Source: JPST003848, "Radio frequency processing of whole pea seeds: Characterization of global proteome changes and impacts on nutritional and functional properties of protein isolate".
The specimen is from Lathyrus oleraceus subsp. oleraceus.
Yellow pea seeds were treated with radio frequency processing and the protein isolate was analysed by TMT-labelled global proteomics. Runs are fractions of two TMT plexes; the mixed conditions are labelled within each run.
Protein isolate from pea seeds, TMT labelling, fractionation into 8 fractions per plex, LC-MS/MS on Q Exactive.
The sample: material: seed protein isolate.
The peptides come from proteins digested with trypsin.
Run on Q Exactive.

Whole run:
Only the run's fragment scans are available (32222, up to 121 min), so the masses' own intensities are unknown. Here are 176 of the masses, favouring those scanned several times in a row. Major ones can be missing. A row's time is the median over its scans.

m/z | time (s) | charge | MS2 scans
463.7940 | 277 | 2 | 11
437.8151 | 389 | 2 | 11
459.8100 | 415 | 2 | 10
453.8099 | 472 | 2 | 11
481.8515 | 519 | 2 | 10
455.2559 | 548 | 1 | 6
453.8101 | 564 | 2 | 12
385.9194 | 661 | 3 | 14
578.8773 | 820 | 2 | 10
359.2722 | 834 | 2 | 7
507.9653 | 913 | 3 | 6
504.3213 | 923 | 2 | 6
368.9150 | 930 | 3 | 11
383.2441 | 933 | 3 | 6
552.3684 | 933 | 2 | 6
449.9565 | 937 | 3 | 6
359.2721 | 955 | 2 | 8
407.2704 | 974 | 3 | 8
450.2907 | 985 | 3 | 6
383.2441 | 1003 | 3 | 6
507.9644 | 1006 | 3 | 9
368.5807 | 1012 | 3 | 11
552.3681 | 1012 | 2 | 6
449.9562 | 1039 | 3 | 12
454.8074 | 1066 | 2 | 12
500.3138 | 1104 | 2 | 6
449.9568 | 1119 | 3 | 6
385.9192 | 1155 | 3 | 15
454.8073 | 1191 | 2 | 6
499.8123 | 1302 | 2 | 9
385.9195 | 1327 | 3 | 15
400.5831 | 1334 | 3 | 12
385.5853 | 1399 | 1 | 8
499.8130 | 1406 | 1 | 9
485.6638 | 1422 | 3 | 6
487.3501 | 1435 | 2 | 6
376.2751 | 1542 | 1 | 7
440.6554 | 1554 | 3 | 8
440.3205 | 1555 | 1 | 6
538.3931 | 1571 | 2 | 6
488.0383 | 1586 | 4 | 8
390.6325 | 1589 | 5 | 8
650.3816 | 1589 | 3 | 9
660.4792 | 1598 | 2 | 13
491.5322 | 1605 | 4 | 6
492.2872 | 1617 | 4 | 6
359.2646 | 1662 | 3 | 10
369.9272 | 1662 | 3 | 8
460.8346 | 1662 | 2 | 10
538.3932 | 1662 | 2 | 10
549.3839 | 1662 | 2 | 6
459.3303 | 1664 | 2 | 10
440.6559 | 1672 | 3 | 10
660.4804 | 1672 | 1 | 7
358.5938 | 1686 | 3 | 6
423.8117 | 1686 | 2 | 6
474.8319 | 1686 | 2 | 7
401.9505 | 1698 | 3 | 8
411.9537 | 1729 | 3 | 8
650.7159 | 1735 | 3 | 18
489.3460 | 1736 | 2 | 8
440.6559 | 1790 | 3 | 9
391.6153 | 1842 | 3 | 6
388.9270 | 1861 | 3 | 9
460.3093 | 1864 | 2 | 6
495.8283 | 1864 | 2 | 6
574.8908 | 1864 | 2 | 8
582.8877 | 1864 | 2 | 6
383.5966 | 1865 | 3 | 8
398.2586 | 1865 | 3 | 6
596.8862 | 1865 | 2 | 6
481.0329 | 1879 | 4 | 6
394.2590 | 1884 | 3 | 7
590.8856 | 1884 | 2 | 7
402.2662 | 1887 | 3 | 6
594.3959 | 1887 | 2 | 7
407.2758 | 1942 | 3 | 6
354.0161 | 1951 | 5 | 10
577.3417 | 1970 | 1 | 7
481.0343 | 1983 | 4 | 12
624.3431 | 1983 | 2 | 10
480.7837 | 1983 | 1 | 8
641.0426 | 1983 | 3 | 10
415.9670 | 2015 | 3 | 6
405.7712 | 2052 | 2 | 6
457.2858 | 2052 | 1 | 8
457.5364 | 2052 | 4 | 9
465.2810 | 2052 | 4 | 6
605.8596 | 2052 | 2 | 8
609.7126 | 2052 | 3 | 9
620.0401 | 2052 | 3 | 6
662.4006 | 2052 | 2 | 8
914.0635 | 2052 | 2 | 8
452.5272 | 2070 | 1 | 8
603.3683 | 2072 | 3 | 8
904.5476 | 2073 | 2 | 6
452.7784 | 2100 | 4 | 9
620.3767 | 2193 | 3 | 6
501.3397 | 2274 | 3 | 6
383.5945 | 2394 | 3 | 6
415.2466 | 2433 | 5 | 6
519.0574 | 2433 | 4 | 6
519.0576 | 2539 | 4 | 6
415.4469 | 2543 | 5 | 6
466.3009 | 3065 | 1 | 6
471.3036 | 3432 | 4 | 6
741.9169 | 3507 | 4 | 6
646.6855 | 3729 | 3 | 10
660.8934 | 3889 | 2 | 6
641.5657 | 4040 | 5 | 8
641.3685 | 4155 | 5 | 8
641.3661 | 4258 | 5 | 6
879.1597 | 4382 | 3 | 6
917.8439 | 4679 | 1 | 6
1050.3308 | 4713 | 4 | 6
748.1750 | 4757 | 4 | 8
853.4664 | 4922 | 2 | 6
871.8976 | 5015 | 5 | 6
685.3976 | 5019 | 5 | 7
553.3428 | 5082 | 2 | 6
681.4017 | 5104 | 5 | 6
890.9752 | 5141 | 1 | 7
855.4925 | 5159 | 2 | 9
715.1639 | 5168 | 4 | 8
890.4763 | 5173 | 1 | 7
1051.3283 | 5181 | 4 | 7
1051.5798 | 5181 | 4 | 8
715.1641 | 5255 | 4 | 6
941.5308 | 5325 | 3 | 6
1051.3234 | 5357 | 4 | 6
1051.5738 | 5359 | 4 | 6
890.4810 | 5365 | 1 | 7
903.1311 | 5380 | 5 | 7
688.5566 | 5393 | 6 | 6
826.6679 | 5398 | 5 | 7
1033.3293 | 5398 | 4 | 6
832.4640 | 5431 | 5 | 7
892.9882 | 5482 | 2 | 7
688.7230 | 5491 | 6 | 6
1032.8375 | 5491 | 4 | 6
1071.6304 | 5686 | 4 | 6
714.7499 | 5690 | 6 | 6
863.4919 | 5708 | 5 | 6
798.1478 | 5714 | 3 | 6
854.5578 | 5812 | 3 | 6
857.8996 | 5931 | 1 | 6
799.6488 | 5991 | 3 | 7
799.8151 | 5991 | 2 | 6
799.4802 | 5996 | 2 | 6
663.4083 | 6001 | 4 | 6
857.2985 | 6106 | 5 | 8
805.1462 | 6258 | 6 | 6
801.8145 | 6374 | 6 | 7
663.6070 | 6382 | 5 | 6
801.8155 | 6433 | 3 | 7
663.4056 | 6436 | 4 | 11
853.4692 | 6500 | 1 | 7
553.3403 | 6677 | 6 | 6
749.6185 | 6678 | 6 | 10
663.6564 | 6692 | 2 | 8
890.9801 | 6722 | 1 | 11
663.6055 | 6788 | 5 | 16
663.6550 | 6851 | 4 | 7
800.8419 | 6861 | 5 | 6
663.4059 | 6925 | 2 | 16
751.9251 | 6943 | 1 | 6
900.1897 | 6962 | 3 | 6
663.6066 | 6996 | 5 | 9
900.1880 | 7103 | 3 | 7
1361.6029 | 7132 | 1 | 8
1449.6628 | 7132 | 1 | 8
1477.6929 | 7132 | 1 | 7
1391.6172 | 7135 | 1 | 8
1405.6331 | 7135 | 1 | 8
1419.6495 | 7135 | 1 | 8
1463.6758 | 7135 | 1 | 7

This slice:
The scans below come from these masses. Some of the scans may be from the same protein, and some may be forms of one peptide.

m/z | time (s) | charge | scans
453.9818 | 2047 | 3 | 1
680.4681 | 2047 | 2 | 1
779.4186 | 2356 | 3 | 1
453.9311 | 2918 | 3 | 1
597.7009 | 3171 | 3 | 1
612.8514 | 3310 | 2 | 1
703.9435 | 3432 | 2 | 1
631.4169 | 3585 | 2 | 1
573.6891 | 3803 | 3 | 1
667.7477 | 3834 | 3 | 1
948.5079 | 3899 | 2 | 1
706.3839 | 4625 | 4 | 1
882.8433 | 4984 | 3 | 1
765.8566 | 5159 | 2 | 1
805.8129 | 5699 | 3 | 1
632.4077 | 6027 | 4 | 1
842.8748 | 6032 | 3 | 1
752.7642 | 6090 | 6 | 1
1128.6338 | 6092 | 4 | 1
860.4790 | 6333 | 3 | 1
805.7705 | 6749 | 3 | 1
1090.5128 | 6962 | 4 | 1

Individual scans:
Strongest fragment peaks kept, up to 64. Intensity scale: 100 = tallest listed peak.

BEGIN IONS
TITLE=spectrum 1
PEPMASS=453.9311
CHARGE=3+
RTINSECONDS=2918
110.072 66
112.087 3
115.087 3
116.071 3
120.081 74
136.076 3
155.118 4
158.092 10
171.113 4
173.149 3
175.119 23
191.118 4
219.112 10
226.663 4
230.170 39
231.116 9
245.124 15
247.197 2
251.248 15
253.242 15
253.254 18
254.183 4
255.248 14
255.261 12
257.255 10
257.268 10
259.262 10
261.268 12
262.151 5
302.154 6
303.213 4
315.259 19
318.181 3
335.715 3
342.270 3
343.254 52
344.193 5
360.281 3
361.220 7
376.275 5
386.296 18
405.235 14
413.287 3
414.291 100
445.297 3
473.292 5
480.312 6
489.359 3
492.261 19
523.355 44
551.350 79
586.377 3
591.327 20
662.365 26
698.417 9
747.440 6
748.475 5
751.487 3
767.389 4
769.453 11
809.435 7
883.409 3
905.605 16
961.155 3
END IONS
Possible peptides:
#1 (tmt)-LAHFAVMVSR (firm)
Fragment assignments:
414.291 b2
551.350 b3
120.081 immonium F
110.072 immonium H
343.254 b1
523.355 a3
230.170 whole tag
662.365 y6
175.119 y1
591.327 y5
492.261 y4
315.259 a1
386.296 a2
245.124 y2-NH3
769.453 b5
158.092 y1-NH3
219.112 FA internal
231.116 VM internal
698.417 b4
809.435 y7
361.220 y3
302.154 AVM internal
262.151 y2
344.193 y3-NH3
171.113 AV internal
191.118 FA-CO internal
318.181 FAV internal
112.087 immonium R-NH3

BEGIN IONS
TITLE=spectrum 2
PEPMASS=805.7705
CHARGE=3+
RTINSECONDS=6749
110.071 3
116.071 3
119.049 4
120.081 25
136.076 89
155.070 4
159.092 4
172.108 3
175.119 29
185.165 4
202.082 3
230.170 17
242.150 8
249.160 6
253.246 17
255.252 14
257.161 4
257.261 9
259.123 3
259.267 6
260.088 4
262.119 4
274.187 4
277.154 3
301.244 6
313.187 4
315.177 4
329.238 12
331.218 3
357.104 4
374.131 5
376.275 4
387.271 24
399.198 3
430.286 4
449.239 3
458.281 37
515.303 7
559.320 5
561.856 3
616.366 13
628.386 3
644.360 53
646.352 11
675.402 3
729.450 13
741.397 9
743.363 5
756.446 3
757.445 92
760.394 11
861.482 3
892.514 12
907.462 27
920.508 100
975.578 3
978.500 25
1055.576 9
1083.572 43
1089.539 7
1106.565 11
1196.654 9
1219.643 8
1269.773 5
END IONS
Possible peptides:
#1 (tmt)-VEWLYYILQAFNSGDLVR (firm)
Fragment assignments:
920.508 b5
757.445 b4
136.076 immonium Y
644.360 b3
1083.572 b6
458.281 b2
175.119 y1
907.462 y8
978.500 y9
120.081 immonium F
387.271 y3
230.170 whole tag
729.450 a4
616.366 a3
329.238 b1
892.514 a5
646.352 y6
1106.565 y10
760.394 y7
1196.654 b7
1055.576 a6
242.150 LQ internal
1219.643 y11
1089.539 y10-NH3
301.244 a1
249.160 LY-CO internal
559.320 y5
374.131 NSGD internal
743.363 y7-NH3
430.286 a2
313.187 LQA internal
274.187 y2
260.088 SGD internal
257.161 y2-NH3
159.092 immonium W
262.119 FN internal
202.082 NS internal
277.154 LY internal

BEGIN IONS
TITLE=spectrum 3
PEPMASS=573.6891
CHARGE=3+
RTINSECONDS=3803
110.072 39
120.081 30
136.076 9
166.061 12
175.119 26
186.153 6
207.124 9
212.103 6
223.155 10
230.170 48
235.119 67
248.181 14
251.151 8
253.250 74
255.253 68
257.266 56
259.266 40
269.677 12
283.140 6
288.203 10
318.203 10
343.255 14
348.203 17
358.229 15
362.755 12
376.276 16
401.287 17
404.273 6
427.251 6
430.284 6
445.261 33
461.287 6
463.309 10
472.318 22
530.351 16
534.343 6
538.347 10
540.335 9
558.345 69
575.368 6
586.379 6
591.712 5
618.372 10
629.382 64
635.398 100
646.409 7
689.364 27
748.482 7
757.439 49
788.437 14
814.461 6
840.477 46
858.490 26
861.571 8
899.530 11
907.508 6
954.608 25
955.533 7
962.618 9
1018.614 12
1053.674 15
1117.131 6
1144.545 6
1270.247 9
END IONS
Possible peptides:
#1 (tmt)-QSLAQTLIPHILR (firm)
Fragment assignments:
635.398 y5
558.345 b3
235.119 PH internal
629.382 b4
757.439 b5
230.170 whole tag
840.477 b6-H2O
110.072 immonium H
445.261 b2
175.119 y1
858.490 b6
401.287 y3
348.203 IPH internal
530.351 a3
358.229 b1
269.677 y4^2+
318.203 y5^2+
538.347 y4
223.155 HI-CO internal
288.203 y2
618.372 y5-NH3
207.124 PH-CO internal
540.335 b3-H2O
962.618 y8
251.151 HI internal
861.571 y7
748.482 y6
427.251 b2-H2O
461.287 LIPH internal

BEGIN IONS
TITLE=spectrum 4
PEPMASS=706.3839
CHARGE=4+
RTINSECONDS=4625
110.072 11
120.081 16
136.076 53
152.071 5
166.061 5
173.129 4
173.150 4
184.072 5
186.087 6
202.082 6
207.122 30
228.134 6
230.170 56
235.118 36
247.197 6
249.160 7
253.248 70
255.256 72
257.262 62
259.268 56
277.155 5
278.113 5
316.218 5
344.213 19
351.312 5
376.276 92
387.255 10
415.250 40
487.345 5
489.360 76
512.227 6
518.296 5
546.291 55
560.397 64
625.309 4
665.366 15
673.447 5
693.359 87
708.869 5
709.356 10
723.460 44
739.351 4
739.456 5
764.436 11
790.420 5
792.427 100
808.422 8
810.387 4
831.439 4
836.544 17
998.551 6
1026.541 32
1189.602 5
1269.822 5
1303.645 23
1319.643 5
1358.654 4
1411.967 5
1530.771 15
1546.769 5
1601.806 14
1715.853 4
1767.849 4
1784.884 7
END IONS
Possible peptides: no confident match

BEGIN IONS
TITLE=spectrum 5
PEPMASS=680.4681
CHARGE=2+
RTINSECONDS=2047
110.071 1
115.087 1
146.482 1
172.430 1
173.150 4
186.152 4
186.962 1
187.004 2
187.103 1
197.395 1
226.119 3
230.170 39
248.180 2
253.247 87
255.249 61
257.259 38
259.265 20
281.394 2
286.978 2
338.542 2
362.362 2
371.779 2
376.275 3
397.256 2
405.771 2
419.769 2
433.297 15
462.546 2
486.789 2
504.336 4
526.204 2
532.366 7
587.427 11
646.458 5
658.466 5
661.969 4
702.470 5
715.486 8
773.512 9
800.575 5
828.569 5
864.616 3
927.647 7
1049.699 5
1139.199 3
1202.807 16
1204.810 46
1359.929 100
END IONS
Possible peptides:
#1 (tmt)-K(tmt)AGIVGK(tmt) (good)
Fragment assignments:
1359.929 precursor
230.170 whole tag
433.297 y2
587.427 b1
773.512 y6
715.486 b3
927.647 b5
532.366 y3
702.470 y5
800.575 a4
828.569 b4
658.466 b2
376.275 y1

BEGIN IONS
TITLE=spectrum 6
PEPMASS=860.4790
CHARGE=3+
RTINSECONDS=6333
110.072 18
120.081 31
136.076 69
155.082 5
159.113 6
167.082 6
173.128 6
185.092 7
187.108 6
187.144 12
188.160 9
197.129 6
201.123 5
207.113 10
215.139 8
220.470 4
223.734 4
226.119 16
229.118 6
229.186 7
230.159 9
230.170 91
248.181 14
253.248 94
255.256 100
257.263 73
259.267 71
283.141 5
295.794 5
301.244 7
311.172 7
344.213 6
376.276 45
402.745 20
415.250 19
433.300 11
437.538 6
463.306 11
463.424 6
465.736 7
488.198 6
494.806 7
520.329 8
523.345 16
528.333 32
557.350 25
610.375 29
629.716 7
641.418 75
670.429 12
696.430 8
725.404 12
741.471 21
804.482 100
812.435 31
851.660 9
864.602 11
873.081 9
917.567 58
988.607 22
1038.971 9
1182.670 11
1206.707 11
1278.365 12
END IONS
Possible peptides:
#1 (tmt)-NALLYLAYTSVESLSDSFK(tmt) (good)
Fragment assignments:
804.482 b5
230.170 whole tag
641.418 b4
136.076 immonium Y
917.567 b6
376.276 y1
528.333 b3
812.435 y5
120.081 immonium F
610.375 y3
988.607 b7
415.250 b2
523.345 y2
725.404 y4
344.213 b1

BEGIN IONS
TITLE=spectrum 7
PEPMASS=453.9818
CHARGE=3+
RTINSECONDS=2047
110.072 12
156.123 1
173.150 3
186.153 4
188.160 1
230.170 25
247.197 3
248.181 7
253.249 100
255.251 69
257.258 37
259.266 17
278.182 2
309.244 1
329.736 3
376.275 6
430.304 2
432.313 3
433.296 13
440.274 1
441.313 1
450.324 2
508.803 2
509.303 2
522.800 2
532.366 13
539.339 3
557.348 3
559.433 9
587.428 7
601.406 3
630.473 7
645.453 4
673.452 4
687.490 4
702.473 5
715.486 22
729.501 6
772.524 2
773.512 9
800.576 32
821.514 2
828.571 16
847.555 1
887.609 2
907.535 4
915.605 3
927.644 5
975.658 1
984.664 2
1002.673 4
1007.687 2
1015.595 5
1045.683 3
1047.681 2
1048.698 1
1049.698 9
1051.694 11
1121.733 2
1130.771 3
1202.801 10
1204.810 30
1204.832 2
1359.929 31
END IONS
The same neutral mass as scan 5, in a different charge state and at about the same time. The peaks in common include that scan's b3, b4, b5, y1, y2, y3, y5 and y6.
Possible peptides:
#1 (tmt)-K(tmt)AGIVGK(tmt) (firm)
Fragment assignments:
800.576 a4
1359.929 precursor
230.170 whole tag
715.486 b3
828.571 b4
433.296 y2
532.366 y3
559.433 a1
773.512 y6
630.473 a2
587.428 b1
376.275 y1
927.644 b5
702.473 y5
687.490 a3
645.453 y4
329.736 b2^2+
984.664 b6

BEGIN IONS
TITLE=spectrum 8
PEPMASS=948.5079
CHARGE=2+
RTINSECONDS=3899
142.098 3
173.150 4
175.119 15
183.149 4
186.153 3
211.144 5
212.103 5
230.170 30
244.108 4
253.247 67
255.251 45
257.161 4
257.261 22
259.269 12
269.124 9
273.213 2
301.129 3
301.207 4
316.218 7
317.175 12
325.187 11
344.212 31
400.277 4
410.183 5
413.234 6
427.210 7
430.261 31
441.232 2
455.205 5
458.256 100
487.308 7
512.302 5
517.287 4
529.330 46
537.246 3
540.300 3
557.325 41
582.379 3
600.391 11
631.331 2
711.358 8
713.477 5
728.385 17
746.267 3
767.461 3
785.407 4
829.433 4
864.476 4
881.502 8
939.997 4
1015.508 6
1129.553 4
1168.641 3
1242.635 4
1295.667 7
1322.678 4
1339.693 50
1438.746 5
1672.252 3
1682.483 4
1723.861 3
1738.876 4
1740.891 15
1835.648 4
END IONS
Possible peptides:
#1 (tmt)-NNVPLNWTPNGWVR (firm)
Fragment assignments:
458.256 b2
1339.693 y11
529.330 a3
557.325 b3
344.212 b1
430.261 a2
230.170 whole tag
728.385 y6
175.119 y1
325.187 PLN internal
269.124 PNG internal
881.502 b6
711.358 y6-NH3
316.218 a1
1015.508 y8
455.205 PNGW internal
211.144 PL internal
212.103 PN internal
1438.746 y12
244.108 GW internal
517.287 y4
1322.678 y11-NH3
183.149 PL-CO internal
257.161 y2-NH3
939.997 precursor-NH3^2+
829.433 y7
1129.553 y9
864.476 b6-NH3
1242.635 y10
1168.641 b8
301.129 NW internal
540.300 b3-NH3
767.461 b5
441.232 b2-NH3
631.331 y5

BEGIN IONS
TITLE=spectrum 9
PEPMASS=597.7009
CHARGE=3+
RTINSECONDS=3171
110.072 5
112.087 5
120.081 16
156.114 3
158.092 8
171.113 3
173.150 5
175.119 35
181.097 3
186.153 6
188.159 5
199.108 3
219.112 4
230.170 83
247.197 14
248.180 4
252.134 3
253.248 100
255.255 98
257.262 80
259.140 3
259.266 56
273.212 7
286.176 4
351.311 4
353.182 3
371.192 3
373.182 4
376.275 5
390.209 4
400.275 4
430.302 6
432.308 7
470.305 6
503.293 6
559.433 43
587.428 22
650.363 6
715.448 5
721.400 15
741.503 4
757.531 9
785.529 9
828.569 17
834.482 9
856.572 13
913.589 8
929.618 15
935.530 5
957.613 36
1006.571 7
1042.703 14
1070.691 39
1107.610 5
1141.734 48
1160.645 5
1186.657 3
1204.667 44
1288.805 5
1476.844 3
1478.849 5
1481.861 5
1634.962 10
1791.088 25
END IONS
Possible peptides:
#1 (tmt)-K(tmt)PTATLAFLNTR (firm)
Fragment assignments:
230.170 whole tag
1141.734 b7
1204.667 y11
559.433 a1
1070.691 b6
957.613 b5
175.119 y1
1791.088 precursor
587.428 b1
828.569 a4
120.081 immonium F
929.618 a5
721.400 y6
1042.703 a6
856.572 b4
757.531 a3
785.529 b3
834.482 y7
158.092 y1-NH3
1006.571 y9
650.363 y5
503.293 y4
470.305 b5-H2O^2+
935.530 y8
1107.610 y10
112.087 immonium R-NH3
1288.805 b8
390.209 y3
373.182 y3-NH3
286.176 ATL internal
371.192 PTAT internal
259.140 y2-NH3
1186.657 y11-H2O

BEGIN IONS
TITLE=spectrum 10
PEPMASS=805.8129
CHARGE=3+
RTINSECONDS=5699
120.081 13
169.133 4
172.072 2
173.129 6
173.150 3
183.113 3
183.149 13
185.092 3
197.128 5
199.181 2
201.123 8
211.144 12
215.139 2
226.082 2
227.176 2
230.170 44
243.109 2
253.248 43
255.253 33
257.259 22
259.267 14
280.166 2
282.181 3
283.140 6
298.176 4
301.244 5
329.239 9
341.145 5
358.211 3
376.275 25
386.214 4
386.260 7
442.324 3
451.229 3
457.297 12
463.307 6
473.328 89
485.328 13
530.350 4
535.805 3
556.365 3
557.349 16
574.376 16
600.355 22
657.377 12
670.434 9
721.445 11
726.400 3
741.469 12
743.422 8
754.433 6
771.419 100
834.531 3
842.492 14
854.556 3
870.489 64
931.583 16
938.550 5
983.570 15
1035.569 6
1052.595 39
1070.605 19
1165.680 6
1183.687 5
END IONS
Possible peptides:
#1 (tmt)-VGVDGNVISIITSPLFTPK(tmt) (firm)
Fragment assignments:
771.419 b6
473.328 y2
870.489 b7
230.170 whole tag
1052.595 b9-H2O
376.275 y1
600.355 b4
1070.605 b9
574.376 y3
557.349 y3-NH3
931.583 y6
983.570 b8
842.492 a7
120.081 immonium F
183.149 PL-CO internal
485.328 b3
657.377 b5
211.144 PL internal
721.445 y4
329.239 b1
743.422 a6
201.123 IS internal
386.260 b2
173.129 IS-CO internal
1165.680 b10-H2O
301.244 a1
1183.687 b10
197.128 IT-H2O internal
298.176 SPL internal
358.211 PLF internal
185.092 SP internal
834.531 y5
556.365 y3-H2O
183.113 IS-H2O internal
172.072 GN internal
227.176 II internal
280.166 SPL-H2O internal
199.181 II-CO internal
215.139 IT internal

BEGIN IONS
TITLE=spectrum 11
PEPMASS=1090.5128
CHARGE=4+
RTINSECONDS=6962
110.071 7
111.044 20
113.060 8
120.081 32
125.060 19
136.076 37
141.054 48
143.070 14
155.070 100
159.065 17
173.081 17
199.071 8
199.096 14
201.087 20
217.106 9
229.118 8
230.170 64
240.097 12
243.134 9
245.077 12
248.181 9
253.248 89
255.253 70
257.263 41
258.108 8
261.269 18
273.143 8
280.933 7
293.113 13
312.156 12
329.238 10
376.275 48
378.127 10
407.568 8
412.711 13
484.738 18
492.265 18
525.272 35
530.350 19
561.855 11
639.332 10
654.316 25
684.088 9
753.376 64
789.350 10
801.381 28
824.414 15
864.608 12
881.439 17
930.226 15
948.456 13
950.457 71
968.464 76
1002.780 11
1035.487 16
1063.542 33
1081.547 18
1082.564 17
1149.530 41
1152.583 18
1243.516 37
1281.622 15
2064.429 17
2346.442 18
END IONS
Possible peptides:
#1 [+229.1629]-DFFNAGSLAEQLESIYESLDEYGMSALNSFFEC[+45.9877]K[+229.1629] (good)
Fragment assignments:
968.464 b7
950.457 b7-H2O
230.170 whole tag
753.376 b4
376.275 y1
1149.530 y7
136.076 immonium Y
525.272 y2
1063.542 b8-H2O
120.081 immonium F
801.381 y4
654.316 y3
201.087 AE internal
492.265 b2
1152.583 b9
1081.547 b8
881.439 b6
1035.487 y6
1281.622 b10
824.414 b5
948.456 y5
293.113 YE internal
240.097 EQ-H2O internal
245.077 DE internal
639.332 b3
243.134 LE internal
258.108 EQ internal
229.118 LD internal

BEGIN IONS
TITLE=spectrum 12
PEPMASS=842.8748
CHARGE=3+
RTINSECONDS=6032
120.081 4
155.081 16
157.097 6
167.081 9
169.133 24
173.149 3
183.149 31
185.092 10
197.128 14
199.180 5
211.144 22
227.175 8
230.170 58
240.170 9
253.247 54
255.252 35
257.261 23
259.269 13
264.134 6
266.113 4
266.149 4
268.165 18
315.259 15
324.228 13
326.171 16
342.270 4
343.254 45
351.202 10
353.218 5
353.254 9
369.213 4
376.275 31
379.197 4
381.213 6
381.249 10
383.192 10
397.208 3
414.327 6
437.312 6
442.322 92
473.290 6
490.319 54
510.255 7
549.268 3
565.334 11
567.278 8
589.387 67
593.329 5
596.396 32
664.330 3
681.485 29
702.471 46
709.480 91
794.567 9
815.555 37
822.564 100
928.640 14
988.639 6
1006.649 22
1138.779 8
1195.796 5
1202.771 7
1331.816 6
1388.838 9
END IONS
Possible peptides:
#1 (tmt)-IVPGLLPSPVEGPIILIVNK(tmt) (firm)
Fragment assignments:
822.564 b6
442.322 b2
709.480 b5
589.387 y3
230.170 whole tag
490.319 y2
702.471 y4
343.254 b1
815.555 y5
596.396 b4
183.149 LP-CO internal
376.275 y1
681.485 a5
169.133 VP-CO internal
211.144 LP internal
1006.649 b8
268.165 PGL internal
326.171 PVE internal
155.081 PG internal
315.259 a1
197.128 VP internal
928.640 y6
324.228 LLP internal
565.334 PGLLPS internal
383.192 PVEG internal
185.092 PS internal
381.249 PGLL internal
1388.838 b12
167.081 PS-H2O internal
794.567 a6
227.175 LL internal
1138.779 y8
567.278 PSPVEG internal
510.255 PSPVE internal
1202.771 b10
988.639 b8-H2O
414.327 a2
473.290 y2-NH3
381.213 PSPV internal
1331.816 b11
157.097 PS-CO internal
437.312 PIIL internal
593.329 PVEGPI internal
199.180 LL-CO internal
1195.796 y9
397.208 EGPI internal

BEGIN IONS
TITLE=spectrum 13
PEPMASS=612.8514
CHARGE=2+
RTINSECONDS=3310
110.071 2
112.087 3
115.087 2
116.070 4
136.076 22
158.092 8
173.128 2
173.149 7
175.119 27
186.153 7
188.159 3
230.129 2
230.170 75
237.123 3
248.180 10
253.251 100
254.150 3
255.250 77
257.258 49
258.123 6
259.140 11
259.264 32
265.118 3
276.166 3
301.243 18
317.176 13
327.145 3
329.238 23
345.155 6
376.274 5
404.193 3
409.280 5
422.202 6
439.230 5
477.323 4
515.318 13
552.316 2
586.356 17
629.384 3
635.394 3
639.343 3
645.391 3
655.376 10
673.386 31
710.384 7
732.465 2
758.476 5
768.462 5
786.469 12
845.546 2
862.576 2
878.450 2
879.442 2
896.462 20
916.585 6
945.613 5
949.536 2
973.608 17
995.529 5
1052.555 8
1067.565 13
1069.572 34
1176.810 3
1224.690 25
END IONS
Possible peptides:
#1 (tmt)-VWASLYTR (firm)
Fragment assignments:
230.170 whole tag
673.386 b4
175.119 y1
1224.690 precursor
329.238 b1
136.076 immonium Y
896.462 y7
301.243 a1
586.356 b3
515.318 b2
786.469 b5
259.140 y2-NH3
655.376 b4-H2O
158.092 y1-NH3
710.384 y6
345.155 WAS internal
422.202 y3-NH3
439.230 y3
768.462 b5-H2O
758.476 a5
327.145 WAS-H2O internal
639.343 y5
112.087 immonium R-NH3
645.391 a4
276.166 y2
949.536 b6
878.450 y7-H2O
552.316 y4
879.442 y7-NH3

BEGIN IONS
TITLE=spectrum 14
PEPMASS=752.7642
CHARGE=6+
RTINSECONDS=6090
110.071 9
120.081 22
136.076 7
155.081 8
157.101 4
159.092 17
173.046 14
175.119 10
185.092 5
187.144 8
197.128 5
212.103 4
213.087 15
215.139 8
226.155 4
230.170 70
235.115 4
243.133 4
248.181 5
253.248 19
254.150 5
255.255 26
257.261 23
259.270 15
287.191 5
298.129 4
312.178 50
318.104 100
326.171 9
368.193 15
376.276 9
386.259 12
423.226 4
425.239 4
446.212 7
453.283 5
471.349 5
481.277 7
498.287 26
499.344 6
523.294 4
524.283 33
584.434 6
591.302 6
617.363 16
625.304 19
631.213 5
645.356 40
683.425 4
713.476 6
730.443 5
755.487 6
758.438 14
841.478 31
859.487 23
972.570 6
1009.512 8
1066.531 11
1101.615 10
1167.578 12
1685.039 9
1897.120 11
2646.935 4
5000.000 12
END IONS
Possible peptides:
#1 (tmt)-GPNFLTLEILK(tmt)PDIVAPGVNILAAWSGVTGPSSLPTDHR (good)
Fragment assignments:
230.170 whole tag
312.178 y2
645.356 b4
841.478 b6-H2O
498.287 b3
859.487 b6
120.081 immonium F
625.304 y5
159.092 immonium W
617.363 a4
368.193 PGVN internal
758.438 b5
1167.578 y11
1066.531 y10
1897.120 b13
1101.615 b8
175.119 y1
110.071 immonium H
1685.039 b11
326.171 PDI internal
1009.512 y9
481.277 PGVNI internal
584.434 ILK(tmt) internal
972.570 b7
713.476 EILK(tmt) internal
730.443 a5
254.150 PGV internal
287.191 b1
425.239 PDIV internal
683.425 LK(tmt)PD internal

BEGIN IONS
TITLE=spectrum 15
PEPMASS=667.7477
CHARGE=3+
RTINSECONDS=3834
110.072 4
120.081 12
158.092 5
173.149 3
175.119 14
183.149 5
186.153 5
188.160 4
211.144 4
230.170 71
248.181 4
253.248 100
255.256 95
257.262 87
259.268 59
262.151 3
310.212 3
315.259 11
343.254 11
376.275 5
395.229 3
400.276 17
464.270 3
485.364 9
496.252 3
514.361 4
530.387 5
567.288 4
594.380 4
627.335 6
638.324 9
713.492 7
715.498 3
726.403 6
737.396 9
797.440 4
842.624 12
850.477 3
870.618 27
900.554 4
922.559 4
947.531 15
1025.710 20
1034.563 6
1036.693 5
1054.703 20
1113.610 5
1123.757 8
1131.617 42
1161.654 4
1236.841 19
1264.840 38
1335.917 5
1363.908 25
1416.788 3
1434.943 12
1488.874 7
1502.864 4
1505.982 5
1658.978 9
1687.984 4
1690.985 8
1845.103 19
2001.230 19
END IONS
Possible peptides:
#1 (tmt)-LGIK(tmt)PSPIVAAFSSR (firm)
Fragment assignments:
230.170 whole tag
1131.617 y11
1264.840 b8
870.618 b4
1363.908 b9
1054.703 b6
1236.841 a8
2001.230 precursor
400.276 b2
947.531 y9
175.119 y1
1434.943 b10
120.081 immonium F
842.624 a4
343.254 b1
315.259 a1
485.364 a3
638.324 y6
737.396 y7
1658.978 y14
1488.874 y12
1034.563 y10
158.092 y1-NH3
1335.917 a9
1036.693 b6-H2O
1113.610 y11-H2O
1505.982 b11
567.288 y5
310.212 PIV internal
262.151 y2
850.477 y8
496.252 y4
395.229 PSPI internal

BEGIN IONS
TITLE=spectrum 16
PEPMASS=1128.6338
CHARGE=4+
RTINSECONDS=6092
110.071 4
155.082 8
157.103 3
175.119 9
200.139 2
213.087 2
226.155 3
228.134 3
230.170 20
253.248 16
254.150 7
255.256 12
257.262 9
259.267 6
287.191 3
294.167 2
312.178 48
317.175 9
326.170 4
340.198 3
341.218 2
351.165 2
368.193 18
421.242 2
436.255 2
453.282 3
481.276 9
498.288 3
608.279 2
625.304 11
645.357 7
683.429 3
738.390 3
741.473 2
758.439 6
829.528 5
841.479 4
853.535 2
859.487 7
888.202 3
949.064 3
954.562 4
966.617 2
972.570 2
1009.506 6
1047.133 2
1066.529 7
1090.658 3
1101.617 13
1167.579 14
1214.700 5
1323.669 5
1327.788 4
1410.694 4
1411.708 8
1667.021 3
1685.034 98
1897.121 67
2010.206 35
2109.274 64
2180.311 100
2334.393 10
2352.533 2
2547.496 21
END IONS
Same neutral mass as scan 14, in a different charge state and at about the same time. Recurring here: scan 14's b11, b13, y1, y2, y5, y9, y10 and y11.
Possible peptides:
#1 (tmt)-GPNFLTLEILK(tmt)PDIVAPGVNILAAWSGVTGPSSLPTDHR (firm)
Fragment assignments:
2180.311 b16
1685.034 b11
1897.121 b13
2109.274 b15
312.178 y2
2010.206 b14
2547.496 b20
230.170 whole tag
368.193 PGVN internal
1167.579 y11
1101.617 b8
625.304 y5
2334.393 b18
481.276 PGVNI internal
175.119 y1
155.082 PG internal
645.357 b4
1066.529 y10
254.150 PGV internal
859.487 b6
1009.506 y9
758.439 b5
1214.700 b9
1323.669 y13
326.170 PDI internal
1410.694 y14
1327.788 b10
954.562 b7-H2O
841.479 b6-H2O
110.071 immonium H
949.064 b13^2+
498.288 b3
1667.021 b11-H2O
738.390 y6
1090.658 b16^2+
683.429 LK(tmt)PD internal
287.191 b1
228.134 NI internal
608.279 y5-NH3
972.570 b7
294.167 y2-H2O
341.218 NIL internal
200.139 NI-CO internal
213.087 PD internal

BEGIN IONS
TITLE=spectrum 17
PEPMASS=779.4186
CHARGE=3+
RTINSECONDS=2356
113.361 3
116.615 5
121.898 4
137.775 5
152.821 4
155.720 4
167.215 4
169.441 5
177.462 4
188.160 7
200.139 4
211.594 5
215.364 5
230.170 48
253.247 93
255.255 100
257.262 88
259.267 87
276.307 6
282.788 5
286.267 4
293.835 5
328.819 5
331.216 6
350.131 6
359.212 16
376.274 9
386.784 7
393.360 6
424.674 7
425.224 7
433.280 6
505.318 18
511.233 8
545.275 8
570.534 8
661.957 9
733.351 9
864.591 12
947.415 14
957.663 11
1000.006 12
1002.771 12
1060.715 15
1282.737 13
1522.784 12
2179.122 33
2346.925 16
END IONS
Possible peptides: unassigned

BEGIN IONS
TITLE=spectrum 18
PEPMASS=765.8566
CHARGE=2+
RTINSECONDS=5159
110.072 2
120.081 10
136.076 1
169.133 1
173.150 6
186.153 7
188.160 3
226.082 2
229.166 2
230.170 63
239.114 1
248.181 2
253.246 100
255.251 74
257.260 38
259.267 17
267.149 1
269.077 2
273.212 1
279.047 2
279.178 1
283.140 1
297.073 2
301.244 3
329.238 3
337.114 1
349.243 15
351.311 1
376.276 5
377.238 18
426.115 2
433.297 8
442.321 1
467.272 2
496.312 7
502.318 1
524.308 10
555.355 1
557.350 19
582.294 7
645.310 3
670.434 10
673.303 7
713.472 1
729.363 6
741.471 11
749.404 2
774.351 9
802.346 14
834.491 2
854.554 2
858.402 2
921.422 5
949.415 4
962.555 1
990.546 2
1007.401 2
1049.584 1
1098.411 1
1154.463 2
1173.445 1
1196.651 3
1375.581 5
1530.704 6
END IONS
Possible peptides:
#1 [+229.1629]-FFC[+45.9877]EFC[+45.9877]GK[+229.1629] (good)
Fragment assignments:
230.170 whole tag
377.238 b1
349.243 a1
802.346 b4
524.308 b2
120.081 immonium F
774.351 a4
433.297 y2
582.294 y3
673.303 b3
496.312 a2
1530.704 precursor
729.363 y4
376.276 y1
921.422 a5
949.415 b5
645.310 a3
1007.401 y6
426.115 FC[+45.9877]E internal
1154.463 y7
858.402 y5
1098.411 b6

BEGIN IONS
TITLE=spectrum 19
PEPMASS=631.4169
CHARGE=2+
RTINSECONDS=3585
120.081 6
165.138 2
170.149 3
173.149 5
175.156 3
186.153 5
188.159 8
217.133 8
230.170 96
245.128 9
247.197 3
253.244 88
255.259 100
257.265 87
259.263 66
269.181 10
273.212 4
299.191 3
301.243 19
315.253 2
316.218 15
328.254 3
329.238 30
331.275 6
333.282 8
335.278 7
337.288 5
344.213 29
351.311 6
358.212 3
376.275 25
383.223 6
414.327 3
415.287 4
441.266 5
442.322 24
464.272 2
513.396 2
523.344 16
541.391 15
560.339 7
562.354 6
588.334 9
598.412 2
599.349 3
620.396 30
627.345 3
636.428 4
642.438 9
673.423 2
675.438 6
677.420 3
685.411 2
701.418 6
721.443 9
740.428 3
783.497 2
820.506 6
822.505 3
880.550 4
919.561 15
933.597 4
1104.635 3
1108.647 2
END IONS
Possible peptides:
#1 (tmt)-VIVTPFK(tmt) (firm)
Fragment assignments:
230.170 whole tag
329.238 b1
620.396 y3
376.275 y1
442.322 b2
301.243 a1
523.344 y2
541.391 b3
642.438 b4
721.443 y4
120.081 immonium F
820.506 y5
933.597 y6
414.327 a2
513.396 a3

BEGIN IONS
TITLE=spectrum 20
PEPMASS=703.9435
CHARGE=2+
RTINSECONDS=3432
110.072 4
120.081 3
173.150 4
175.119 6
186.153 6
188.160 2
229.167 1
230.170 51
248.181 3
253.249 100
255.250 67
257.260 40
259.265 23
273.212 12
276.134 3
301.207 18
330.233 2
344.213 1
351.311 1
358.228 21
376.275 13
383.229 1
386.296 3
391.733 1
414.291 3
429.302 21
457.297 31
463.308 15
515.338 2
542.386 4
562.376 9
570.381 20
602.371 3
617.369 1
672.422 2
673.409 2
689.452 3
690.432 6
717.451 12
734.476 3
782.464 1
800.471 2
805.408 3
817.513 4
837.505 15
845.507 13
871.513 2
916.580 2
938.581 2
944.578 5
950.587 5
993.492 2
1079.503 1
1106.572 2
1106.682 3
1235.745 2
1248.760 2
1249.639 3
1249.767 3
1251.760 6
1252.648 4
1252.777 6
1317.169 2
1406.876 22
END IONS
Possible peptides:
#1 (tmt)-AGVIFQVSK(tmt) (firm)
Fragment assignments:
230.170 whole tag
457.297 b3
1406.876 precursor
429.302 a3
358.228 b2
570.381 b4
301.207 b1
837.505 y5
463.308 y2
845.507 b6
376.275 y1
273.212 a1
717.451 b5
562.376 y3
690.432 y4
944.578 b7
950.587 y6
542.386 a4
817.513 a6
1106.682 y8
120.081 immonium F
689.452 a5
330.233 a2
673.409 y4-NH3
672.422 y4-H2O
916.580 a7

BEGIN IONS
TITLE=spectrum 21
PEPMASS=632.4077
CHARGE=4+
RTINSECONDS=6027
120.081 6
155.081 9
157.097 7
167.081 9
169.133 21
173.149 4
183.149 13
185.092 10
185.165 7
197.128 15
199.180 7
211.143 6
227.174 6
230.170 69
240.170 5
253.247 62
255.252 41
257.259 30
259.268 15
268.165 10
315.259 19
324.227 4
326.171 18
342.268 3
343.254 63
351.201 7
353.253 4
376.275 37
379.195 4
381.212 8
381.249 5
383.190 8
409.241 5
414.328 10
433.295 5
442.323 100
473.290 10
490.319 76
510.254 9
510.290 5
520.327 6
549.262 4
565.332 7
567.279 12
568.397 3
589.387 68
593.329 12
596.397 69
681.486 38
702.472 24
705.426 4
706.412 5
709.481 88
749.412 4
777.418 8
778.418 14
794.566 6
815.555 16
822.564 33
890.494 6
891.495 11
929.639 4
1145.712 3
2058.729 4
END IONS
The same neutral mass as scan 12, at another charge and at about the same time. Shared peaks include that scan's b4, b5, b6, y1, y2, y3, y4 and y5.
Possible peptides:
#1 (tmt)-IVPGLLPSPVEGPIILIVNK(tmt) (firm)
Fragment assignments:
442.323 b2
709.481 b5
490.319 y2
596.397 b4
230.170 whole tag
589.387 y3
343.254 b1
681.486 a5
376.275 y1
822.564 b6
702.472 y4
169.133 VP-CO internal
315.259 a1
326.171 PVE internal
815.555 y5
197.128 VP internal
183.149 LP-CO internal
567.279 PSPVEG internal
593.329 PVEGPI internal
268.165 PGL internal
414.328 a2
473.290 y2-NH3
185.092 PS internal
155.081 PG internal
510.254 PSPVE internal
167.081 PS-H2O internal
381.212 PSPV internal
383.190 PVEG internal
199.180 LL-CO internal
157.097 PS-CO internal
565.332 PGLLPS internal
794.566 a6
227.174 LL internal
211.143 LP internal
381.249 PGLL internal
324.227 LLP internal
568.397 a4

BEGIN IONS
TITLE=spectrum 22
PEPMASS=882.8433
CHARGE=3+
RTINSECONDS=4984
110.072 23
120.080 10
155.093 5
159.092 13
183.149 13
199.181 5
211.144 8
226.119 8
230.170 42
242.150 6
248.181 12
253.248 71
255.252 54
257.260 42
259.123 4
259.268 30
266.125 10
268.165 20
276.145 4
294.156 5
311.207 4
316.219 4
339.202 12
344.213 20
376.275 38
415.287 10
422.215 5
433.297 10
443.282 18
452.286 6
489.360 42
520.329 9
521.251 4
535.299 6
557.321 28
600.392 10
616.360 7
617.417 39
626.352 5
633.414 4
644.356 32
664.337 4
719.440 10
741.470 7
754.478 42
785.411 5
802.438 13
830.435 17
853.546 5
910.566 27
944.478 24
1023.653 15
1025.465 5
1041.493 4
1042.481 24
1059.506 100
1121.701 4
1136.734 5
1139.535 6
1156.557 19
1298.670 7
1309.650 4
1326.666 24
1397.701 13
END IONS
Possible peptides:
#1 (tmt)-NVNSWNDPLGALIIGVHQLK(tmt) (firm)
Fragment assignments:
1059.506 b7
489.360 y2
230.170 whole tag
754.478 y4
617.417 y3
376.275 y1
644.356 b4
557.321 b3
910.566 y6
1042.481 b7-NH3
944.478 b6
1326.666 b10
110.072 immonium H
344.213 b1
268.165 PLG internal
1156.557 b8
443.282 b2
830.435 b5
1023.653 y7
1397.701 b11
159.092 immonium W
802.438 a5
183.149 PL-CO internal
339.202 PLGA internal
266.125 HQ internal
600.392 y3-NH3
415.287 a2
211.144 PL internal
1298.670 a10
616.360 a4
1139.535 b8-NH3
452.286 PLGAL internal
242.150 QL internal
422.215 GVHQ internal
294.156 GVH internal
1136.734 y8
626.352 b4-H2O
853.546 y5
1041.493 b7-H2O
316.219 a1

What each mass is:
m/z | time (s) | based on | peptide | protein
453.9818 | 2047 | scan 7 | (tmt)-K(tmt)AGIVGK(tmt) | 60S ribosomal protein L37a (A0A9D4YIA8)
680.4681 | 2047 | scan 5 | (tmt)-K(tmt)AGIVGK(tmt) | 60S ribosomal protein L37a (A0A9D4YIA8)
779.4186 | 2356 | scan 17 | unknown | -
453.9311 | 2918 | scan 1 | (tmt)-LAHFAVMVSR | 26S proteasome non-ATPase regulatory subunit 13 B (A0A9D4YEL6)
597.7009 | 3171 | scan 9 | (tmt)-K(tmt)PTATLAFLNTR | Subtilisin-like protease SBT1.3 (A0A9D5AAG4)
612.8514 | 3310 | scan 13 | (tmt)-VWASLYTR | CBM20 domain-containing protein (A0A9D4WIK2)
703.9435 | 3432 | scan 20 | (tmt)-AGVIFQVSK(tmt) | CBM20 domain-containing protein (A0A9D4WIK2)
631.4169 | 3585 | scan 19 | (tmt)-VIVTPFK(tmt) | Subtilisin-like protease SBT1.3 (A0A9D5AAG4)
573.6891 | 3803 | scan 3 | (tmt)-QSLAQTLIPHILR | NTF2-like domain-containing protein (A0A9D4WEY6)
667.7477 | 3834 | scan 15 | (tmt)-LGIK(tmt)PSPIVAAFSSR | Subtilisin-like protease SBT1.3 (A0A9D5AAG4)
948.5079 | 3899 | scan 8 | (tmt)-NNVPLNWTPNGWVR | CBM20 domain-containing protein (A0A9D4WIK2)
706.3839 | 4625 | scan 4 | unknown | -
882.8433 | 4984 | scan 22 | (tmt)-NVNSWNDPLGALIIGVHQLK(tmt) | CBM20 domain-containing protein (A0A9D4WIK2)
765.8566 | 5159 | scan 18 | [+229.1629]-FFC[+45.9877]EFC[+45.9877]GK[+229.1629] | 60S ribosomal protein L37a (A0A9D4YIA8)
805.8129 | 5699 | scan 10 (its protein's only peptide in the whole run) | (tmt)-VGVDGNVISIITSPLFTPK(tmt) | Calcium-dependent phosphotriesterase superfamily protein (A0A9D4WA56) (rests on one peptide)
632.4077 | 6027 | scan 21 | (tmt)-IVPGLLPSPVEGPIILIVNK(tmt) | CBM20 domain-containing protein (A0A9D4WIK2)
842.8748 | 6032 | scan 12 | (tmt)-IVPGLLPSPVEGPIILIVNK(tmt) | CBM20 domain-containing protein (A0A9D4WIK2)
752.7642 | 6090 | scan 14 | (tmt)-GPNFLTLEILK(tmt)PDIVAPGVNILAAWSGVTGPSSLPTDHR | Subtilisin-like protease SBT1.3 (A0A9D5AAG4)
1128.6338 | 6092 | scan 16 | (tmt)-GPNFLTLEILK(tmt)PDIVAPGVNILAAWSGVTGPSSLPTDHR | Subtilisin-like protease SBT1.3 (A0A9D5AAG4)
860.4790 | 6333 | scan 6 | (tmt)-NALLYLAYTSVESLSDSFK(tmt) | 26S proteasome non-ATPase regulatory subunit 13 B (A0A9D4YEL6)
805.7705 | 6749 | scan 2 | (tmt)-VEWLYYILQAFNSGDLVR | 26S proteasome non-ATPase regulatory subunit 13 B (A0A9D4YEL6)
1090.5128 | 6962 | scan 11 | [+229.1629]-DFFNAGSLAEQLESIYESLDEYGMSALNSFFEC[+45.9877]K[+229.1629] | CBM20 domain-containing protein (A0A9D4WIK2)

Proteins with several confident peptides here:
- Scans 1, 2 and 6: 3 peptides of 26S proteasome non-ATPase regulatory subunit 13 B (KIW84_024065, A0A9D4YEL6). These scans cover residues 75-84, 180-198 and 235-252 of its 386 residues.
- Scans 5, 7 and 18: 2 peptides of 60S ribosomal protein L37a (KIW84_025125, A0A9D4YIA8). These scans cover residues 7-13 and 37-44 of its 134 residues.
- Scans 8, 11, 12, 13, 20, 21 and 22: 6 peptides of CBM20 domain-containing protein (KIW84_066600, A0A9D4WIK2). These scans cover residues 100-113, 424-457, 553-572, 663-671, 707-726 and 1000-1007 of its 1172 residues.
- Scans 9, 14, 15, 16 and 19: 4 peptides of Subtilisin-like protease SBT1.3 (KIW84_065493, A0A9D5AAG4). These scans cover residues 489-554 and 717-723 of its 784 residues.